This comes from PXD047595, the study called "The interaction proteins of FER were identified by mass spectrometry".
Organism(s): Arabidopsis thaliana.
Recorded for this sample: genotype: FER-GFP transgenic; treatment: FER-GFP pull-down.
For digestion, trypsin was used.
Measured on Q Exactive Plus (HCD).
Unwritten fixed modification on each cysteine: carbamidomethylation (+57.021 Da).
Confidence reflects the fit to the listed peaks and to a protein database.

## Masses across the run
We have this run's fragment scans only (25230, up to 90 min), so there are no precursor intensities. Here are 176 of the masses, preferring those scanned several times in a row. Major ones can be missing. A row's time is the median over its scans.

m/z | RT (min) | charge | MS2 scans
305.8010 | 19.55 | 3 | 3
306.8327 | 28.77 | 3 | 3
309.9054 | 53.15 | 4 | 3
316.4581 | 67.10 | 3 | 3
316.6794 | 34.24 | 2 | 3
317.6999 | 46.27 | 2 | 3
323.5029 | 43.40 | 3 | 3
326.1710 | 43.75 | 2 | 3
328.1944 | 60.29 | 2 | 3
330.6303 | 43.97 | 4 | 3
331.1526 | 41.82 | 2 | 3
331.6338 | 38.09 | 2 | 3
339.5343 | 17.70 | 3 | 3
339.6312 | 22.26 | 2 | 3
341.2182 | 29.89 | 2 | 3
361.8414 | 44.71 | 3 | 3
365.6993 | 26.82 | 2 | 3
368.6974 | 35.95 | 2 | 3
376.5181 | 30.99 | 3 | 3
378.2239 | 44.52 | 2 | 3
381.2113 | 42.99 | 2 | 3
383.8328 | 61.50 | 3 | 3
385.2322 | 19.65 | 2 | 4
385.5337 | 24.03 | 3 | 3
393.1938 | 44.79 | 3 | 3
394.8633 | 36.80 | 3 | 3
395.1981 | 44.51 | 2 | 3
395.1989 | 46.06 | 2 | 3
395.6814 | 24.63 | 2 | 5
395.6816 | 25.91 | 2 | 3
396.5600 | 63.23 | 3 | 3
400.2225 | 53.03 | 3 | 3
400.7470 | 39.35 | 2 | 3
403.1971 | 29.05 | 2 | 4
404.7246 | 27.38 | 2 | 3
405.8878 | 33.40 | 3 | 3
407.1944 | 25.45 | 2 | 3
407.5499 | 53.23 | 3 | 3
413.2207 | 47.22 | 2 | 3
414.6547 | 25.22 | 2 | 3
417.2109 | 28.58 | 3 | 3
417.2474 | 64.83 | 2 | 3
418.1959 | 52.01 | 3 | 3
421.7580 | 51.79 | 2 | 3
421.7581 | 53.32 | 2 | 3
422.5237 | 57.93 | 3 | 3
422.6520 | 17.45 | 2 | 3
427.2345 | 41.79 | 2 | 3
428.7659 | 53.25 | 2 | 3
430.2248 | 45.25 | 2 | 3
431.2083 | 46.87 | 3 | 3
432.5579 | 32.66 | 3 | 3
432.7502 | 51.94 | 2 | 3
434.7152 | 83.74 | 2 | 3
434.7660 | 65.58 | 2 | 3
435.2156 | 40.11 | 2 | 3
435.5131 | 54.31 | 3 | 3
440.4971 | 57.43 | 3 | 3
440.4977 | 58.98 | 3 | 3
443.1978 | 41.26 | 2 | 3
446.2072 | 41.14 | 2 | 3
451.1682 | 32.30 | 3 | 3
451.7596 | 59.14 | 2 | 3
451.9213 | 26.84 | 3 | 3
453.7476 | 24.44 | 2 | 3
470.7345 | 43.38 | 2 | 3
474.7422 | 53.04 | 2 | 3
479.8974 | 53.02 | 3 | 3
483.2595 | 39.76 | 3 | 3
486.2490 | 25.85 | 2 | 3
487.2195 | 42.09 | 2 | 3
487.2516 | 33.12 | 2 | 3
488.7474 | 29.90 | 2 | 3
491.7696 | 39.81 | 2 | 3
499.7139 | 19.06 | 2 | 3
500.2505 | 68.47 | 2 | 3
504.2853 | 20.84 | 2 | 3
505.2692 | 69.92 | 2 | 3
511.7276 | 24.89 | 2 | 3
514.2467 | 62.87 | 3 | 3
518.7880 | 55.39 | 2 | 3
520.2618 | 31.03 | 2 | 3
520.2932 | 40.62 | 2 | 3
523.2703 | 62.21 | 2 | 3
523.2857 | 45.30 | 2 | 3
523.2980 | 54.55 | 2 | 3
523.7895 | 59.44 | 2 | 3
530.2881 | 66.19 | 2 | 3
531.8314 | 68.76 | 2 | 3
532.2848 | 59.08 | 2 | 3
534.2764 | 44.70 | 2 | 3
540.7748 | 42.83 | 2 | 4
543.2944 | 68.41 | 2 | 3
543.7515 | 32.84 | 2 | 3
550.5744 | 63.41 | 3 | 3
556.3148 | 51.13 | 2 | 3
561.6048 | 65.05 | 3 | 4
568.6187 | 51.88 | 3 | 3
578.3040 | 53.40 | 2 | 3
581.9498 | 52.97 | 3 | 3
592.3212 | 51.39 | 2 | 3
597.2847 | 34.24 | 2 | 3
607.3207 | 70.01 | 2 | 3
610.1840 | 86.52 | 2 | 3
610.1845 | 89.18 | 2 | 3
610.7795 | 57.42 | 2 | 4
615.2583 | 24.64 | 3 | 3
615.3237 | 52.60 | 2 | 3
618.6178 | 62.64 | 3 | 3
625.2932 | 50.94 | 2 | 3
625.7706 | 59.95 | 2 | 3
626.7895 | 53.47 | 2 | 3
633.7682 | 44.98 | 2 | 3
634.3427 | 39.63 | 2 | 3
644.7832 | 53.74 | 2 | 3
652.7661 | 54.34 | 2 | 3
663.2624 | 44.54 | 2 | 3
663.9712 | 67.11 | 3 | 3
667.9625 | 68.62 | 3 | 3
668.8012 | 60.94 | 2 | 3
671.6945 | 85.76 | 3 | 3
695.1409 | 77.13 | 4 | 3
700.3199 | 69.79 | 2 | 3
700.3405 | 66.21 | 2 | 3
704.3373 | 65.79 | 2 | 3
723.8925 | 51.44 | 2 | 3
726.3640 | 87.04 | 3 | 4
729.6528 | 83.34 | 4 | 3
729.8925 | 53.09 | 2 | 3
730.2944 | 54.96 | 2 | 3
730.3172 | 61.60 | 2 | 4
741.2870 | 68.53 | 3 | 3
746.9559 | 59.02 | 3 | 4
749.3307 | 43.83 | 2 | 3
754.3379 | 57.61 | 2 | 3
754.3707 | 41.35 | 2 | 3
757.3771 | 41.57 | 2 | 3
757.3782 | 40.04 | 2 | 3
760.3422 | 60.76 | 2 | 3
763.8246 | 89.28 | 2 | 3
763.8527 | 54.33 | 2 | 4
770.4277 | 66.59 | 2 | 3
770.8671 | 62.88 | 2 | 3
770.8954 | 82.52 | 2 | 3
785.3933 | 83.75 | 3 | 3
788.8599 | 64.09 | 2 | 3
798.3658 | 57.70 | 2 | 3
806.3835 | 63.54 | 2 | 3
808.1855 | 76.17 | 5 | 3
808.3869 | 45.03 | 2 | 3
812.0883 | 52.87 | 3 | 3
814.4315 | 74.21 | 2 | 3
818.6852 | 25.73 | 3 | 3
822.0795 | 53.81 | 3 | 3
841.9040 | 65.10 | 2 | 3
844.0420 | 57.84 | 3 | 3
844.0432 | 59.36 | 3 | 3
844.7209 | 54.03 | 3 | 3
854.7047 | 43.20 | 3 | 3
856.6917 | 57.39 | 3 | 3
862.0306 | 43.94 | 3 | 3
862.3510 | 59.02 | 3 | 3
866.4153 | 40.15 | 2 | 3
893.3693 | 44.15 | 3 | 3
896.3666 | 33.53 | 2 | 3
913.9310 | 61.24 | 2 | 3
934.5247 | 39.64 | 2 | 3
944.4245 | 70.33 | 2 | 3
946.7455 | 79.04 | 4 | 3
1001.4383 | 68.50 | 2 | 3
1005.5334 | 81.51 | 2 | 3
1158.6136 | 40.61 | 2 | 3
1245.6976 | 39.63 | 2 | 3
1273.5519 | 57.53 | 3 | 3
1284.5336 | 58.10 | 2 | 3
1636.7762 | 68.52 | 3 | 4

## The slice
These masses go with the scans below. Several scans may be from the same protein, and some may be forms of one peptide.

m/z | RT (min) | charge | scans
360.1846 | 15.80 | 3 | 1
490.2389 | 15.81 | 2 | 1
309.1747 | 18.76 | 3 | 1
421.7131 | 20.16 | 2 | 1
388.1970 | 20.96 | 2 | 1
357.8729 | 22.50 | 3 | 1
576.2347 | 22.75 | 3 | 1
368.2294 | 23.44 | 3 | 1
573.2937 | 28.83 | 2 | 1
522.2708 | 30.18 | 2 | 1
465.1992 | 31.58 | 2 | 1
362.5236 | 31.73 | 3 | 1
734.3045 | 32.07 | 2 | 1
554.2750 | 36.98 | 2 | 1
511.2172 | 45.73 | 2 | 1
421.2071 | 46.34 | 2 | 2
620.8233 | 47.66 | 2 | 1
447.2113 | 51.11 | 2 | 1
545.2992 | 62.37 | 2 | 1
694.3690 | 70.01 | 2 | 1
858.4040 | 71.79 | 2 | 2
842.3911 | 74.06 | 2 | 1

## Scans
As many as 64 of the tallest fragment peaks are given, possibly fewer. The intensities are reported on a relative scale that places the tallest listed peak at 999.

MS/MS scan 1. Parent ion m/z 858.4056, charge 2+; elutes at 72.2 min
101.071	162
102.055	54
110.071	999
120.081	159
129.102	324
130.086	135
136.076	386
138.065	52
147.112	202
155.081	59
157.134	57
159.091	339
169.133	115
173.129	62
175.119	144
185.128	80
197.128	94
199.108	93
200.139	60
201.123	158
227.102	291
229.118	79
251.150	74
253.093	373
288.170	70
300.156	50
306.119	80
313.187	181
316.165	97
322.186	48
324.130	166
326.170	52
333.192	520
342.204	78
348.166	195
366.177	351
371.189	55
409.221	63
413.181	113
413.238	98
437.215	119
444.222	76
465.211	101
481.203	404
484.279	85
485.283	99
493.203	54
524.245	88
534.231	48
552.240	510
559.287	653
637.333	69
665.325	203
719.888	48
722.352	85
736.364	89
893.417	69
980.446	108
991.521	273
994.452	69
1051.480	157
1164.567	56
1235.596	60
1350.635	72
Proposed sequence: DLHDAIASGNYPEWK
ID confidence: firm
Source protein: Catalase-3 (CAT3, Q42547)
Peak labels:
- 102.055: immonium E
- 110.071: immonium H
- 129.102: y(1)-H2O
- 130.086: y(1)-NH3
- 136.076: immonium Y
- 147.112: y(1)
- 157.134: int AI-CO
- 159.091: immonium W
- 185.128: int AI
- 199.108: int PE-CO
- 201.123: a(2)
- 227.102: int PE
- 229.118: b(2)
- 251.150: int LH
- 253.093: int HD
- 300.156: int DAI
- 316.165: y(2)-NH3
- 324.130: int HDA
- 333.192: y(2)
- 348.166: b(3)-H2O
- 366.177: b(3)
- 371.189: int DAIA
- 413.181: int PEW
- 437.215: int LHDA
- 444.222: y(3)-H2O
- 481.203: b(4)
- 524.245: a(5)
- 534.231: b(5)-H2O
- 552.240: b(5)
- 559.287: y(4)
- 637.333: a(6)
- 665.325: b(6)
- 722.352: y(5)
- 736.364: b(7)
- 893.417: y(7)
- 980.446: y(8)
- 994.452: b(10)
- 1051.480: y(9)
- 1164.567: y(10)
- 1235.596: y(11)
- 1350.635: y(12)

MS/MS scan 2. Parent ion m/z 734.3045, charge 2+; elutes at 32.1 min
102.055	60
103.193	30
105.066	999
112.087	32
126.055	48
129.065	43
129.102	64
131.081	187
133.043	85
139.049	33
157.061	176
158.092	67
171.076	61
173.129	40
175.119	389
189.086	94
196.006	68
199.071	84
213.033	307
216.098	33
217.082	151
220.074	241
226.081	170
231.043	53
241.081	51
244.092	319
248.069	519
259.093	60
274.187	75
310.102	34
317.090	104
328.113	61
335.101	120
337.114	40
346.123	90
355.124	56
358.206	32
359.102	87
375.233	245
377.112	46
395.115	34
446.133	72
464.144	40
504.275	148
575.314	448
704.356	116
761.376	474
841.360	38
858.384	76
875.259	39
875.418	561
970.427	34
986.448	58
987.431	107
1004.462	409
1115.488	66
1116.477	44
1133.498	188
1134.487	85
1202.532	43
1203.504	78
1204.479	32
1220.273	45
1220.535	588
Proposed sequence: SCSEENGEAETVR
ID confidence: firm
Source protein: Cytochrome P450 705A5 (CYP705A5, Q9FI39)
Peak labels:
- 102.055: immonium E
- 112.087: immonium R-NH3
- 133.043: immonium C(cam)
- 158.092: y(1)-NH3
- 175.119: y(1)
- 189.086: int SE-CO
- 199.071: int SE-H2O
- 216.098: int EN-CO
- 217.082: int SE
- 220.074: a(2)
- 226.081: int EN-H2O
- 241.081: int EE-H2O
- 244.092: int EN
- 248.069: b(2)
- 259.093: int EE
- 274.187: y(2)
- 317.090: b(3)-H2O
- 328.113: int SEE-H2O
- 335.101: b(3)
- 346.123: int SEE
- 358.206: y(3)-NH3
- 359.102: int CSE-H2O
- 375.233: y(3)
- 377.112: int CSE
- 446.133: b(4)-H2O
- 464.144: b(4)
- 504.275: y(4)
- 575.314: y(5)
- 704.356: y(6)
- 761.376: y(7)
- 875.418: y(8)
- 986.448: y(9)-H2O
- 987.431: y(9)-NH3
- 1004.462: y(9)
- 1115.488: y(10)-H2O
- 1116.477: y(10)-NH3
- 1133.498: y(10)
- 1202.532: y(11)-H2O
- 1203.504: y(11)-NH3
- 1220.535: y(11)

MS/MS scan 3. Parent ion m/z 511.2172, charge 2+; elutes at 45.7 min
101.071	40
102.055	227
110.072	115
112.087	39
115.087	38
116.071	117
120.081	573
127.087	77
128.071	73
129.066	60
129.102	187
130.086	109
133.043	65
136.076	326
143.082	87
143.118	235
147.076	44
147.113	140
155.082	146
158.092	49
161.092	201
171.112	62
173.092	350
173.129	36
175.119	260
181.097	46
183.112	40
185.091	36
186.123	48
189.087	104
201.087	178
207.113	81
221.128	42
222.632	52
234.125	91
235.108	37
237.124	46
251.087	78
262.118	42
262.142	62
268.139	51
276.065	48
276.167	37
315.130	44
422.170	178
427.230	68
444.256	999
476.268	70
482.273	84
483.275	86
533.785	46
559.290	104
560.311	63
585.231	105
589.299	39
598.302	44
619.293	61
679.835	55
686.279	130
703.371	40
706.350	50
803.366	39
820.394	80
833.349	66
Proposed sequence: TSFTYCDK
ID confidence: firm
Source protein: MD-2-related lipid-recognition domain-containing protein (AN1_LOCUS14714, A0A654FH82)
Peak labels:
- 120.081: immonium F
- 129.102: y(1)-H2O
- 130.086: y(1)-NH3
- 133.043: immonium C(cam)
- 136.076: immonium Y
- 147.113: y(1)
- 161.092: a(2)
- 189.087: b(2)
- 262.142: y(2)
- 422.170: y(3)
- 585.231: y(4)
- 686.279: y(5)
- 833.349: y(6)

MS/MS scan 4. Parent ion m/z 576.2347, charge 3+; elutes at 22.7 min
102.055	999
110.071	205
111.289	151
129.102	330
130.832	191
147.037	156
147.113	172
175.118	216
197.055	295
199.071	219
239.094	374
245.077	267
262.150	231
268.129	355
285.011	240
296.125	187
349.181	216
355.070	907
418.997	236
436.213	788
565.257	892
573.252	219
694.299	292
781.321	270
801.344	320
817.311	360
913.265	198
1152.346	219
Proposed sequence: KEAEDEDESEESSSR
ID confidence: firm
Source protein: Metacaspase-4 (AMC4, O64517)
Peak labels:
- 102.055: immonium E
- 175.118: y(1)
- 262.150: y(2)
- 349.181: y(3)
- 436.213: y(4)
- 565.257: y(5)
- 573.252: b(5)
- 694.299: y(6)
- 781.321: y(7)
- 817.311: b(7)

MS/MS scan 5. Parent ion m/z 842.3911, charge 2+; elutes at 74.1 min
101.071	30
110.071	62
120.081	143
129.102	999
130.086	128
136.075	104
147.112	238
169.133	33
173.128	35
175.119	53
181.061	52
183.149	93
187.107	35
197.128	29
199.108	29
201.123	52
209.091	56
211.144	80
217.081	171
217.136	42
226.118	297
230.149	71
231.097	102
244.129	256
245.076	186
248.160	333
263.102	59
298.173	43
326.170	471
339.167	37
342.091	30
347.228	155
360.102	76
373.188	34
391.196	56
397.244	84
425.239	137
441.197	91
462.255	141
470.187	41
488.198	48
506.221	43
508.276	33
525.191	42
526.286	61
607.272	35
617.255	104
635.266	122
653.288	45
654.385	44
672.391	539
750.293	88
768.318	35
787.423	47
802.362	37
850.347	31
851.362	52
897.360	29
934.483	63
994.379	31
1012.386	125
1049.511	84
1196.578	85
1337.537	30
Proposed sequence: DEDKFDFDPLDVTK
ID confidence: firm
Source protein: Catalase-3 (CAT3, Q42547) (or a close relative)
Peak labels:
- 120.081: immonium F
- 129.102: y(1)-H2O
- 130.086: y(1)-NH3
- 147.112: y(1)
- 173.128: int VT-CO
- 183.149: int PL-CO
- 201.123: int VT
- 211.144: int PL
- 217.081: a(2)
- 230.149: y(2)-H2O
- 244.129: int DK
- 245.076: b(2)
- 248.160: y(2)
- 263.102: int FD
- 326.170: int DPL
- 342.091: b(3)-H2O
- 347.228: y(3)
- 360.102: b(3)
- 391.196: int DKF
- 425.239: int PLDV
- 441.197: int DPLD
- 462.255: y(4)
- 470.187: b(4)-H2O
- 488.198: b(4)
- 506.221: int DKFD
- 526.286: int PLDVT
- 607.272: a(5)
- 617.255: b(5)-H2O
- 635.266: b(5)
- 654.385: y(6)-H2O
- 672.391: y(6)
- 750.293: b(6)
- 787.423: y(7)
- 897.360: b(7)
- 934.483: y(8)
- 994.379: b(8)-H2O
- 1012.386: b(8)
- 1049.511: y(9)
- 1196.578: y(10)
- 1337.537: b(11)

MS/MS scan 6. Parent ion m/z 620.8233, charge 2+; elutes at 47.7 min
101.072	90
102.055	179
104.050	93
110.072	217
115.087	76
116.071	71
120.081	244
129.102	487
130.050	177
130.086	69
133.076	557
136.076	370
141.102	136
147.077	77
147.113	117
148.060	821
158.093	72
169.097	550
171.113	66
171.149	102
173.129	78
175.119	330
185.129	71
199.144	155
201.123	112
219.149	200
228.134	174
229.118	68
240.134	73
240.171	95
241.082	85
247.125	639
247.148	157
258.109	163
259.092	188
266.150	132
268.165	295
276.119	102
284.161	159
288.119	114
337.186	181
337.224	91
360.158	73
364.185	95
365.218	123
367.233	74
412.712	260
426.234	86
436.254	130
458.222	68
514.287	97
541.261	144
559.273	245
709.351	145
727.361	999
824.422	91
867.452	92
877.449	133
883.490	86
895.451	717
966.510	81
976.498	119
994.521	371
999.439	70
Proposed sequence: KEEATPAPAVVE
ID confidence: firm
Source protein: Plasma membrane-associated cation-binding protein 1 (PCAP1, Q96262)
Peak labels:
- 102.055: immonium E
- 130.050: y(1)-H2O
- 141.102: int PA-CO
- 148.060: y(1)
- 169.097: int PA
- 171.113: int AV
- 171.149: int VV-CO
- 199.144: int VV
- 229.118: y(2)-H2O
- 240.134: b(2)-H2O
- 241.082: int EE-H2O
- 259.092: int EE
- 266.150: int PAP
- 268.165: int PAV
- 337.186: int PAPA
- 364.185: b(7)++
- 367.233: int PAVV
- 412.712: b(8)++
- 436.254: int PAPAV
- 458.222: b(4)
- 514.287: y(5)
- 541.261: b(5)-H2O
- 559.273: b(5)
- 709.351: b(7)-H2O
- 727.361: b(7)
- 824.422: b(8)
- 867.452: a(9)
- 877.449: b(9)-H2O
- 895.451: b(9)
- 994.521: b(10)

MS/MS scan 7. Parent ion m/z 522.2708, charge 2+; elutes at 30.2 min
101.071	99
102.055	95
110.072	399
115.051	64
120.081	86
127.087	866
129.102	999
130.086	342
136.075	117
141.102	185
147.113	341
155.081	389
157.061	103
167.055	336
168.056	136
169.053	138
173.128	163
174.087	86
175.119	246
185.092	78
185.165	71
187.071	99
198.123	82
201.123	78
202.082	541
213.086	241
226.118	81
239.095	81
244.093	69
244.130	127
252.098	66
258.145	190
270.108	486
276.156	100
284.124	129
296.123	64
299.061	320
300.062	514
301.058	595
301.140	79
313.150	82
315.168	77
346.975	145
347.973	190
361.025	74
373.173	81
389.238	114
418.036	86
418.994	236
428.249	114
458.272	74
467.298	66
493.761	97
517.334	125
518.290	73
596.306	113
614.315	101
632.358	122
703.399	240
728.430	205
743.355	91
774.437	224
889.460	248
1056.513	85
Proposed sequence: GPDAADKLEK
ID confidence: firm
Source protein: ATPase GET3B (GET3B, A1L4Y1)
Peak labels:
- 102.055: immonium E
- 127.087: a(2)
- 129.102: y(1)-H2O
- 130.086: y(1)-NH3
- 147.113: y(1)
- 155.081: b(2)
- 252.098: b(3)-H2O
- 258.145: y(2)-H2O
- 270.108: b(3)
- 276.156: y(2)
- 284.124: int PDA
- 315.168: int ADK
- 389.238: y(3)
- 428.249: int ADKL
- 493.761: y(9)++
- 517.334: y(4)
- 632.358: y(5)
- 703.399: y(6)
- 774.437: y(7)
- 889.460: y(8)

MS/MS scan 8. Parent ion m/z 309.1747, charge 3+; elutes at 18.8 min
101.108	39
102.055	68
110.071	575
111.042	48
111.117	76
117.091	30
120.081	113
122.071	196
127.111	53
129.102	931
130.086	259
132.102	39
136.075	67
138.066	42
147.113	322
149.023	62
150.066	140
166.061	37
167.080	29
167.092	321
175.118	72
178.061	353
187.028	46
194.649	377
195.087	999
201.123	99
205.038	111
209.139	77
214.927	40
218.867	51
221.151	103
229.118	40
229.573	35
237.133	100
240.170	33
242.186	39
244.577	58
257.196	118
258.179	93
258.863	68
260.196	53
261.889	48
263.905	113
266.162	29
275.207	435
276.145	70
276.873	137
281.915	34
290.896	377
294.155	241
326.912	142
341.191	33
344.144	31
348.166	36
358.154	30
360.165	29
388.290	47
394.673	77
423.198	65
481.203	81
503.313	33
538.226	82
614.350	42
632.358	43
Proposed sequence: GHVEDIKK
ID confidence: firm
Source protein: Glucose-6-phosphate isomerase, cytosolic (PGIC, P34795)
Peak labels:
- 101.108: immonium K
- 102.055: immonium E
- 110.071: immonium H
- 129.102: y(1)-H2O
- 130.086: y(1)-NH3
- 147.113: y(1)
- 167.092: a(2)
- 194.649: y(3)++
- 195.087: b(2)
- 201.123: int VE-CO
- 209.139: int HV-CO
- 229.118: int VE
- 237.133: int HV
- 242.186: int IK
- 257.196: y(2)-H2O
- 258.179: y(2)-NH3
- 266.162: a(3)
- 275.207: y(2)
- 276.145: b(3)-H2O
- 294.155: b(3)
- 344.144: int VED
- 388.290: y(3)
- 423.198: b(4)
- 481.203: int HVED
- 503.313: y(4)
- 538.226: b(5)
- 614.350: y(5)-H2O
- 632.358: y(5)

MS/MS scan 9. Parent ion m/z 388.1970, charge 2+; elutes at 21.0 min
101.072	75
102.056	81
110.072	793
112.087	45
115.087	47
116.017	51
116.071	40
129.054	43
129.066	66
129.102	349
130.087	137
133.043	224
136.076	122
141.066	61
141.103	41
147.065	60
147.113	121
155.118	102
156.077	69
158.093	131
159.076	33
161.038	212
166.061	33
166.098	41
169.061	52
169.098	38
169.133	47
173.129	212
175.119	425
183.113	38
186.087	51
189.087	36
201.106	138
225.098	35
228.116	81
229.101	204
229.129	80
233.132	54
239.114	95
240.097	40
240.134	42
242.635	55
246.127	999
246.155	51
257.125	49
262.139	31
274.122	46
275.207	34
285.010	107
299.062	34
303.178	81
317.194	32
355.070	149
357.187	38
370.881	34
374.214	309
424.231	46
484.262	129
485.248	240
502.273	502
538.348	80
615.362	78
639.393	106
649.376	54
Proposed sequence: CIQGAAR
ID confidence: firm
Source protein: Non-specific lipid-transfer protein 1 (LTP1, Q42589) (or a close relative)
Peak labels:
- 101.072: immonium Q
- 112.087: immonium R-NH3
- 133.043: a(1)
- 158.093: y(1)-NH3
- 175.119: y(1)
- 229.129: y(2)-NH3
- 246.127: a(2)
- 246.155: y(2)
- 257.125: int QGA
- 274.122: b(2)
- 317.194: y(3)
- 357.187: y(4)-NH3
- 374.214: y(4)
- 485.248: y(5)-NH3
- 502.273: y(5)
- 615.362: y(6)

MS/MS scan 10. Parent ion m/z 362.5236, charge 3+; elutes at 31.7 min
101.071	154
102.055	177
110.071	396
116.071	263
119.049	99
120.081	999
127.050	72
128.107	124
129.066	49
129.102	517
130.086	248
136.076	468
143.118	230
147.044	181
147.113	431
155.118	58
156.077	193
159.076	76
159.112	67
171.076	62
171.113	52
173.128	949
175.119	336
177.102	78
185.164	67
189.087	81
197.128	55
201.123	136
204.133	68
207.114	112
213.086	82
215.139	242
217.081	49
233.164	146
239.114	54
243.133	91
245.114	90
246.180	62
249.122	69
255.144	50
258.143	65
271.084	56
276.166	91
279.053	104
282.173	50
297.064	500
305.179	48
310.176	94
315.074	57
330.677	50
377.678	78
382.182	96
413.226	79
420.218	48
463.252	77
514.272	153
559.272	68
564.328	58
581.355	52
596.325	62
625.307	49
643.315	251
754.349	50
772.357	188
Proposed sequence: TVLEETHTR
ID confidence: firm
Source protein: Protein CIA1 (CIA1, O80990)
Peak labels:
- 102.055: immonium E
- 110.071: immonium H
- 173.128: a(2)
- 175.119: y(1)
- 201.123: b(2)
- 207.114: y(3)++
- 276.166: y(2)
- 377.678: y(6)-H2O++
- 413.226: y(3)
- 514.272: y(4)
- 625.307: y(5)-H2O
- 643.315: y(5)
- 754.349: y(6)-H2O
- 772.357: y(6)

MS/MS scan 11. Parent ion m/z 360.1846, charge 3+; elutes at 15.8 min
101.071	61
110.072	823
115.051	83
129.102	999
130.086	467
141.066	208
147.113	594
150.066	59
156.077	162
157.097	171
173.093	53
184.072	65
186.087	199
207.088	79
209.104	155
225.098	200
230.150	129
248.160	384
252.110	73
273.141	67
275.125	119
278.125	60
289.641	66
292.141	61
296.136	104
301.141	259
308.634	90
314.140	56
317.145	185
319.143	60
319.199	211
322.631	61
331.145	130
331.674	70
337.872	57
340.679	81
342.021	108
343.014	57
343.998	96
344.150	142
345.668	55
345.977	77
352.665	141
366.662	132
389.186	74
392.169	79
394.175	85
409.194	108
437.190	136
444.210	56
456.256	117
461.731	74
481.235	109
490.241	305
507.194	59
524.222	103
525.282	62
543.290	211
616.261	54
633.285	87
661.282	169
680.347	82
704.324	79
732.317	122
Proposed sequence: VGGANHSHATK
ID confidence: firm
Source protein: Catalase-3 (CAT3, Q42547) (or a close relative)
Peak labels:
- 110.072: immonium H
- 115.051: int GG
- 129.102: a(2)
- 130.086: y(1)-NH3
- 147.113: y(1)
- 157.097: b(2)
- 173.093: int AT
- 186.087: int AN
- 207.088: int HS-H2O
- 209.104: int HA
- 225.098: int HS
- 230.150: y(2)-H2O
- 248.160: y(2)
- 252.110: int NH
- 278.125: int SHA-H2O
- 296.136: int SHA
- 319.199: y(3)
- 331.674: y(6)-H2O++
- 340.679: y(6)++
- 389.186: y(7)-NH3++
- 456.256: y(4)
- 461.731: y(9)++
- 481.235: y(10)-H2O++
- 490.241: y(10)++
- 525.282: y(5)-H2O
- 543.290: y(5)
- 680.347: y(6)

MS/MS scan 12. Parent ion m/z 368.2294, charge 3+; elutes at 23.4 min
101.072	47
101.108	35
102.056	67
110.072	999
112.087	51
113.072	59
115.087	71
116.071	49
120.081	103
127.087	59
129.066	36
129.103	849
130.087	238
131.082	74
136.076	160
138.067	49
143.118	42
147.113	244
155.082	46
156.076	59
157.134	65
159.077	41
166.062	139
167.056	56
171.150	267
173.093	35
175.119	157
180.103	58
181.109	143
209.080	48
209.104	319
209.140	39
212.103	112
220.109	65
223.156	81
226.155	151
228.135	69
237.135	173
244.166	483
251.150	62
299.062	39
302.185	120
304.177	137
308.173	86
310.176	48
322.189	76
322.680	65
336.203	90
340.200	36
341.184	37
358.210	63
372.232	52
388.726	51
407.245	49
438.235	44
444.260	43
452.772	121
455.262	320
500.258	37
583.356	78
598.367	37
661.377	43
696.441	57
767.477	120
Proposed sequence: VVHALKPNPK
ID confidence: firm
Source protein: Catalase-3 (CAT3, Q42547)
Peak labels:
- 101.108: immonium K
- 110.072: immonium H
- 129.103: y(1)-H2O
- 130.087: y(1)-NH3
- 147.113: y(1)
- 171.150: a(2)
- 181.109: int HA-CO
- 209.104: int HA
- 209.140: int VH-CO
- 212.103: int PN
- 226.155: y(2)-H2O
- 228.135: y(4)++
- 237.135: int VH
- 244.166: y(2)
- 302.185: y(8)+++
- 308.173: int VHA
- 322.189: int HAL
- 336.203: b(3)
- 340.200: y(3)-H2O
- 341.184: y(3)-NH3
- 358.210: y(3)
- 407.245: b(4)
- 438.235: y(4)-NH3
- 444.260: y(8)-NH3++
- 452.772: y(8)++
- 455.262: y(4)
- 583.356: y(5)
- 696.441: y(6)
- 767.477: y(7)

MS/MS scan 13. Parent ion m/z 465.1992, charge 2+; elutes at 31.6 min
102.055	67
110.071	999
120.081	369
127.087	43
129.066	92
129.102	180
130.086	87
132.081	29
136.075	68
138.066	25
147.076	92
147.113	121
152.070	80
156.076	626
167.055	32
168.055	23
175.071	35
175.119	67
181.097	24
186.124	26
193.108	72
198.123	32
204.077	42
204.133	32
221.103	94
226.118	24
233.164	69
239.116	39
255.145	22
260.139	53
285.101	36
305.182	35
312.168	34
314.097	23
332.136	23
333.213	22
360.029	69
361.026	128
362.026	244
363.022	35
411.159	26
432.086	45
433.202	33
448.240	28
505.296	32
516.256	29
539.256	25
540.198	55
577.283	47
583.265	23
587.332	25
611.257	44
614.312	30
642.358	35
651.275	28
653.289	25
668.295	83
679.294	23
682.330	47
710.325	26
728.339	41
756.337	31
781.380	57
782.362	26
Proposed sequence: HM(+15.99)EGFGVH
ID confidence: good
Source protein: Catalase-3 (CAT3, Q42547)
Peak labels:
- 102.055: immonium E
- 110.071: immonium H
- 120.081: immonium F
- 138.066: y(1)-H2O
- 156.076: y(1)
- 221.103: b(2)-CH4SO
- 255.145: y(2)
- 285.101: b(2)
- 312.168: y(3)
- 433.202: prec-CH4SO++
- 516.256: y(5)
- 611.257: b(6)-CH4SO
- 710.325: b(7)-CH4SO
- 728.339: y(7)-CH4SO

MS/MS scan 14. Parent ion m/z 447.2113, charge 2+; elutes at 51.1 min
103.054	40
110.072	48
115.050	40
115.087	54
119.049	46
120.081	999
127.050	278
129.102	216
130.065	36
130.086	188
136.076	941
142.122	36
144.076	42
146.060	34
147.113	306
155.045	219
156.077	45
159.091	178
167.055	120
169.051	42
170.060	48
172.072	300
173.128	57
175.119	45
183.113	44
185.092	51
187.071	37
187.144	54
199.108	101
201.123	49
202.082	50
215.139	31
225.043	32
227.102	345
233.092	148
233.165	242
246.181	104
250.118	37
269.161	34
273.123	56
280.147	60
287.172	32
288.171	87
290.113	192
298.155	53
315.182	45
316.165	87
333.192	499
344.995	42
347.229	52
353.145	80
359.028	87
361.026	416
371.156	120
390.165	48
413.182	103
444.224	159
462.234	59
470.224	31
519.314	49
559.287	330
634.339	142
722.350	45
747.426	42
Compared with scan 1, this peptide measures about 822.39 Da lighter. Shared peaks include that scan's y(1), y(2), y(4) and y(5).
Proposed sequence: GNYPEWK
ID confidence: firm
Source protein: Catalase-3 (CAT3, Q42547) (or a close relative)
Peak labels:
- 129.102: y(1)-H2O
- 130.086: y(1)-NH3
- 136.076: immonium Y
- 144.076: a(2)
- 147.113: y(1)
- 155.045: b(2)-NH3
- 159.091: immonium W
- 172.072: b(2)
- 280.147: y(4)++
- 315.182: y(2)-H2O
- 316.165: y(2)-NH3
- 333.192: y(2)
- 390.165: int YPE
- 413.182: int PEW
- 444.224: y(3)-H2O
- 462.234: y(3)
- 559.287: y(4)
- 722.350: y(5)

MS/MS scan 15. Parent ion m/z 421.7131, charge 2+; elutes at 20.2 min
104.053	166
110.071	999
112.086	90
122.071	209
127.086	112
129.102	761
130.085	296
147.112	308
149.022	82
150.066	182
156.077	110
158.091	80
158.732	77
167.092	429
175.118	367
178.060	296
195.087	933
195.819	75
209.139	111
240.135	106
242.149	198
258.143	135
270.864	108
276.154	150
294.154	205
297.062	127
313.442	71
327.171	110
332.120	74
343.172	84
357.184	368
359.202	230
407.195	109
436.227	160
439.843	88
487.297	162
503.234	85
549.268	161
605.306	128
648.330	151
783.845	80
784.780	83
Proposed sequence: GHVAAMEK
ID confidence: firm
Source protein: RNA helicase (AXX17_At4g38160, A0A178US90)
Peak labels:
- 104.053: immonium M
- 110.071: immonium H
- 129.102: y(1)-H2O
- 130.085: y(1)-NH3
- 147.112: y(1)
- 167.092: a(2)
- 195.087: b(2)
- 242.149: int VAA
- 258.143: y(2)-H2O
- 276.154: y(2)
- 294.154: b(3)
- 407.195: y(3)
- 436.227: b(5)
- 549.268: y(5)
- 648.330: y(6)

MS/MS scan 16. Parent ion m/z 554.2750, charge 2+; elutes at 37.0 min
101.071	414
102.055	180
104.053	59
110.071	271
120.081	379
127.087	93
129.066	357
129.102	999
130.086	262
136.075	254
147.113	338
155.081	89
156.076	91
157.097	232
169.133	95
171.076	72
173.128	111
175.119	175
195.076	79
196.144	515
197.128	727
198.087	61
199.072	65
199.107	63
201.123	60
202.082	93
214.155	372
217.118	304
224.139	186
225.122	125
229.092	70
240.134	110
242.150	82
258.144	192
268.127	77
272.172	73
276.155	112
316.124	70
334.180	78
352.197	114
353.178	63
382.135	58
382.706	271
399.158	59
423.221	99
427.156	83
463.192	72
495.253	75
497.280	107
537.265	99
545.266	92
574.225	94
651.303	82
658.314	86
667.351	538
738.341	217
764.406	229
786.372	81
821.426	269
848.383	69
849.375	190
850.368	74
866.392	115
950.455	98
Proposed sequence: QIQSNNFEK
ID confidence: firm
Source protein: MATH domain-containing protein (At1g58270, A0A654EPE4)
Peak labels:
- 101.071: a(1)
- 102.055: immonium E
- 120.081: immonium F
- 129.102: y(1)-H2O
- 130.086: y(1)-NH3
- 147.113: y(1)
- 214.155: a(2)
- 224.139: b(2)-H2O
- 225.122: b(2)-NH3
- 242.150: b(2)
- 258.144: y(2)-H2O
- 276.155: y(2)
- 316.124: int SNN
- 352.197: b(3)-H2O
- 353.178: b(3)-NH3
- 423.221: y(3)
- 463.192: int SNNF
- 537.265: y(4)
- 545.266: prec-H2O++
- 651.303: y(5)
- 738.341: y(6)
- 848.383: y(7)-H2O
- 849.375: y(7)-NH3
- 866.392: y(7)

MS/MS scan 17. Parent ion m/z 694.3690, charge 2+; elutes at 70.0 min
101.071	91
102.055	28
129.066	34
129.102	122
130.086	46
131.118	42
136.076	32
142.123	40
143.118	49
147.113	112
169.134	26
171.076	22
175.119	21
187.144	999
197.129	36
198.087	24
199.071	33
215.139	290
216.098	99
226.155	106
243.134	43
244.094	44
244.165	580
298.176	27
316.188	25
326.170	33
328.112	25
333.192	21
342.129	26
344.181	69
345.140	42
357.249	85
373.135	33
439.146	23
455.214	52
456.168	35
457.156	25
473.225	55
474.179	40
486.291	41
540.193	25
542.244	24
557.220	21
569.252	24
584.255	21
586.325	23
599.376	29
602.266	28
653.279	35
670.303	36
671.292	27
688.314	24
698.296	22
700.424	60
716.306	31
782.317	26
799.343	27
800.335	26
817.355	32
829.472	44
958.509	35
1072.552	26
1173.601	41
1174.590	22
Proposed sequence: TLTNEETLEIPK
ID confidence: firm
Source protein: Gamma carbonic anhydrase-like 2, mitochondrial (GAMMACAL2, Q9SMN1) (or a close relative)
Peak labels:
- 102.055: immonium E
- 129.102: y(1)-H2O
- 130.086: y(1)-NH3
- 147.113: y(1)
- 187.144: a(2)
- 197.129: b(2)-H2O
- 198.087: int TN-H2O
- 215.139: b(2)
- 216.098: int TN
- 226.155: y(2)-H2O
- 243.134: int LE
- 244.094: int NE
- 244.165: y(2)
- 298.176: b(3)-H2O
- 316.188: b(3)
- 326.170: int ETL-H2O
- 344.181: int ETL
- 345.140: int TNE
- 357.249: y(3)
- 373.135: int NEE
- 473.225: int EETL
- 474.179: int TNEE
- 486.291: y(4)
- 542.244: b(5)-NH3
- 599.376: y(5)
- 670.303: b(6)-H2O
- 671.292: b(6)-NH3
- 688.314: b(6)
- 700.424: y(6)
- 829.472: y(7)
- 958.509: y(8)
- 1072.552: y(9)
- 1173.601: y(10)

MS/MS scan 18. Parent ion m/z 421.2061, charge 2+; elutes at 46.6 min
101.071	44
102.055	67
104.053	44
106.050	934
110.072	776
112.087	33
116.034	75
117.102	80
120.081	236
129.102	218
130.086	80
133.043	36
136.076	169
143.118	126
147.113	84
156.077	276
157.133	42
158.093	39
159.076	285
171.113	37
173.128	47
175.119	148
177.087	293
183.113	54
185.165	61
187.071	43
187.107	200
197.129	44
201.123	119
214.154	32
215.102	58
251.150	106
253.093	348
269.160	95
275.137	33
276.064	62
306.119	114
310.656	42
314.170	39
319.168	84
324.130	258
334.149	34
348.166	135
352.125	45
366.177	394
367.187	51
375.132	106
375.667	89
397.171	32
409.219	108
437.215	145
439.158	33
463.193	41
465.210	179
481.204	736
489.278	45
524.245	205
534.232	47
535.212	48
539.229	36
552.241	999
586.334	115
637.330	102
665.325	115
Against scan 1, the neutral mass is about 874.40 Da lighter. Shared peaks include scan 1's b(3), b(4), b(5) and b(6). Shifted by that mass: scan 1's y(8) to 106.050 (y(1) here), y(9) to 177.087 (y(2) here).
Proposed sequence: DLHDAIAS
ID confidence: good
Source protein: Catalase-3 (CAT3, Q42547)
Peak labels:
- 106.050: y(1)
- 110.072: immonium H
- 159.076: y(2)-H2O
- 177.087: y(2)
- 187.071: int DA
- 201.123: a(2)
- 251.150: int LH
- 253.093: int HD
- 324.130: int HDA
- 348.166: b(3)-H2O
- 366.177: b(3)
- 437.215: int LHDA
- 463.193: b(4)-H2O
- 481.204: b(4)
- 524.245: a(5)
- 534.232: b(5)-H2O
- 552.241: b(5)
- 637.330: a(6)
- 665.325: b(6)

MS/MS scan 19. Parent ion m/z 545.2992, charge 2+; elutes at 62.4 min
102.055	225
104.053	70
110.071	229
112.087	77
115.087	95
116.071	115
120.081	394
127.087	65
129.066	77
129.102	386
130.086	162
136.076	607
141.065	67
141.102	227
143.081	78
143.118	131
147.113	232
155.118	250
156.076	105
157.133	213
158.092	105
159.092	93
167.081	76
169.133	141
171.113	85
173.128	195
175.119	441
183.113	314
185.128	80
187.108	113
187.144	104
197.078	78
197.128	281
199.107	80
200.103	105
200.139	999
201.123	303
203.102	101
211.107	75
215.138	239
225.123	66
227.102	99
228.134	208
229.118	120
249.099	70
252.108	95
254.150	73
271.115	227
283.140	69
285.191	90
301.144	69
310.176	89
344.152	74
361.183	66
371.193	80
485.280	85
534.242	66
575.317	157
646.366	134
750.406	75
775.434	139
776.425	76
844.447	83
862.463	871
Proposed sequence: NISSLTIGER
ID confidence: firm
Source protein: Catalase-3 (CAT3, Q42547)
Peak labels:
- 102.055: immonium E
- 112.087: immonium R-NH3
- 158.092: y(1)-NH3
- 175.119: y(1)
- 200.139: a(2)
- 211.107: b(2)-NH3
- 228.134: b(2)
- 361.183: y(3)
- 575.317: y(5)
- 775.434: y(7)
- 844.447: y(8)-H2O
- 862.463: y(8)

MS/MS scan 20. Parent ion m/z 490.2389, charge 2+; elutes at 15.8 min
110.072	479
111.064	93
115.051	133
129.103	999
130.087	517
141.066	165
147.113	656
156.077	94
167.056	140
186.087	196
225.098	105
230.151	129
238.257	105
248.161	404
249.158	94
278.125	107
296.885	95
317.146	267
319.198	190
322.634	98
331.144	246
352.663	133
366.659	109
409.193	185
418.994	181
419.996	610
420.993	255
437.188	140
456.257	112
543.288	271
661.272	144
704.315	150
Relative to scan 11, this peptide measures about 99.07 Da lighter. Shared peaks include that scan's y(1), y(2), y(3), y(4) and y(5).
Proposed sequence: GGANHSHATK
ID confidence: firm
Source protein: Catalase-3 (CAT3, Q42547) (or a close relative)
Peak labels:
- 110.072: immonium H
- 115.051: b(2)
- 129.103: y(1)-H2O
- 130.087: y(1)-NH3
- 147.113: y(1)
- 186.087: b(3)
- 225.098: int HS
- 230.151: y(2)-H2O
- 248.161: y(2)
- 319.198: y(3)
- 322.634: b(7)-NH3++
- 331.144: b(7)++
- 366.659: b(8)++
- 409.193: a(5)
- 437.188: b(5)
- 456.257: y(4)
- 543.288: y(5)
- 661.272: b(7)

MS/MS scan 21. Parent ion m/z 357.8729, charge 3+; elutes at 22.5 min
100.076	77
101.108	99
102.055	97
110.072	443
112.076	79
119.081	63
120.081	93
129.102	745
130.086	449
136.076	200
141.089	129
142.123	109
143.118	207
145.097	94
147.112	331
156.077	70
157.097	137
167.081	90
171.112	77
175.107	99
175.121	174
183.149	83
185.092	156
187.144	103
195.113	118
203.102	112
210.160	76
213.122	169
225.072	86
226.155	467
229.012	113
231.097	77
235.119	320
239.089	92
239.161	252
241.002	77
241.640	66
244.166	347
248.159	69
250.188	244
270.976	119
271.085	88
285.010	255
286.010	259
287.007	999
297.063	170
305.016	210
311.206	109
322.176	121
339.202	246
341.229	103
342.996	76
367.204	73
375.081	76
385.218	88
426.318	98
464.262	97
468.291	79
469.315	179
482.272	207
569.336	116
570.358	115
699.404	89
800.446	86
Proposed sequence: VATTETPKPK
ID confidence: firm
Source protein: Gamma carbonic anhydrase-like 2, mitochondrial (GAMMACAL2, Q9SMN1)
Peak labels:
- 101.108: immonium K
- 102.055: immonium E
- 129.102: y(1)-H2O
- 130.086: y(1)-NH3
- 143.118: a(2)
- 147.112: y(1)
- 171.112: b(2)
- 226.155: y(2)-H2O
- 244.166: y(2)
- 469.315: y(4)
- 570.358: y(5)
- 699.404: y(6)
- 800.446: y(7)

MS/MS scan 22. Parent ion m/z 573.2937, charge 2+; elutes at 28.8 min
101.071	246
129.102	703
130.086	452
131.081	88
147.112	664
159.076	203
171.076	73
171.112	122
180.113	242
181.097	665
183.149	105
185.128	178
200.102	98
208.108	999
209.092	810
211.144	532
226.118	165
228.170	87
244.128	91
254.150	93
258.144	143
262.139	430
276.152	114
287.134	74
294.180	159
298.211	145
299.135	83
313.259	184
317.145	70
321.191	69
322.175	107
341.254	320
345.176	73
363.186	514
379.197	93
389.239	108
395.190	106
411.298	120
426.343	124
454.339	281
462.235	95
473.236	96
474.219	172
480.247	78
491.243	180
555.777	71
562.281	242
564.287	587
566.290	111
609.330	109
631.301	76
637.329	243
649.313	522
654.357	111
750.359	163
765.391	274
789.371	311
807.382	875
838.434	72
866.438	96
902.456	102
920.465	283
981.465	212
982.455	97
Proposed sequence: QPIGTSAQTDK
ID confidence: firm
Source protein: Aquaporin PIP1-3 (PIP1-3, Q08733)
Peak labels:
- 101.071: a(1)
- 129.102: y(1)-H2O
- 130.086: y(1)-NH3
- 131.081: int GT-CO
- 147.112: y(1)
- 159.076: int GT
- 171.112: int IG
- 183.149: int PI-CO
- 200.102: int AQ
- 208.108: b(2)-H2O
- 209.092: b(2)-NH3
- 211.144: int PI
- 226.118: b(2)
- 244.128: y(2)-H2O
- 262.139: y(2)
- 287.134: int SAQ
- 317.145: int GTSA
- 321.191: b(3)-H2O
- 322.175: b(3)-NH3
- 345.176: y(3)-H2O
- 363.186: y(3)
- 379.197: b(4)-NH3
- 395.190: y(8)-H2O++
- 473.236: y(4)-H2O
- 474.219: y(4)-NH3
- 480.247: b(5)-NH3
- 491.243: y(4)
- 562.281: y(5)
- 564.287: prec-H2O++
- 566.290: b(6)-H2O
- 631.301: y(6)-H2O
- 637.329: b(7)-H2O
- 649.313: y(6)
- 750.359: y(7)
- 765.391: b(8)-H2O
- 789.371: y(8)-H2O
- 807.382: y(8)
- 866.438: b(9)-H2O
- 902.456: y(9)-H2O
- 920.465: y(9)
- 981.465: b(10)-H2O

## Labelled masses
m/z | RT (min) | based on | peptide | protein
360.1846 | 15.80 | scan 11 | VGGANHSHATK | CAT3 (or a close relative)
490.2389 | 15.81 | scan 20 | GGANHSHATK | CAT3 (or a close relative)
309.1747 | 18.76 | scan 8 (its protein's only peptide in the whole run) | GHVEDIKK | PGIC (rests on one peptide)
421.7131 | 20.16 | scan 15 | GHVAAMEK | RNA helicase (A0A178US90)
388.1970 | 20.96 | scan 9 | CIQGAAR | LTP1 (or a close relative)
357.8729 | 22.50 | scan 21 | VATTETPKPK | GAMMACAL2
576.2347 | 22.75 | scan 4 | KEAEDEDESEESSSR | AMC4
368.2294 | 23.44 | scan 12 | VVHALKPNPK | CAT3
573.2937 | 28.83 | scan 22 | QPIGTSAQTDK | PIP1-3
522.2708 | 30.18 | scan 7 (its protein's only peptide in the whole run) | GPDAADKLEK | GET3B (rests on one peptide)
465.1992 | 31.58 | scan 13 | HM(+15.99)EGFGVH | CAT3
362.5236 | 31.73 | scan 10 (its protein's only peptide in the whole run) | TVLEETHTR | CIA1 (rests on one peptide)
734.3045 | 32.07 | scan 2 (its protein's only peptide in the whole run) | SCSEENGEAETVR | CYP705A5 (rests on one peptide)
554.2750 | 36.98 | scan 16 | QIQSNNFEK | MATH domain-containing protein (A0A654EPE4)
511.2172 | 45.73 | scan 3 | TSFTYCDK | MD-2-related lipid-recognition domain-containing protein (A0A654FH82)
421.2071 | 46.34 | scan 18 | DLHDAIAS | CAT3
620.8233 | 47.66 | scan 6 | KEEATPAPAVVE | PCAP1
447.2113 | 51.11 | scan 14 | GNYPEWK | CAT3 (or a close relative)
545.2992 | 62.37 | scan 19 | NISSLTIGER | CAT3
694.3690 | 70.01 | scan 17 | TLTNEETLEIPK | GAMMACAL2 (or a close relative)
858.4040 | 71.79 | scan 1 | DLHDAIASGNYPEWK | CAT3
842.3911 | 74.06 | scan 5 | DEDKFDFDPLDVTK | CAT3 (or a close relative)

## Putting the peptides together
- Scans 1, 5, 11, 12, 13, 14, 18, 19 and 20: 9 peptides of Catalase-3 (CAT3, Q42547). These scans cover residues 28-37, 154-163, 201-208, 243-268 and 278-291 of its 492 residues. 4 of the peptides could also come from a close relative.
- Scans 17 and 21: 2 peptides of Gamma carbonic anhydrase-like 2, mitochondrial (GAMMACAL2, Q9SMN1). These scans cover residues 33-42 and 208-219 of its 256 residues. 1 of the peptides could also come from a close relative.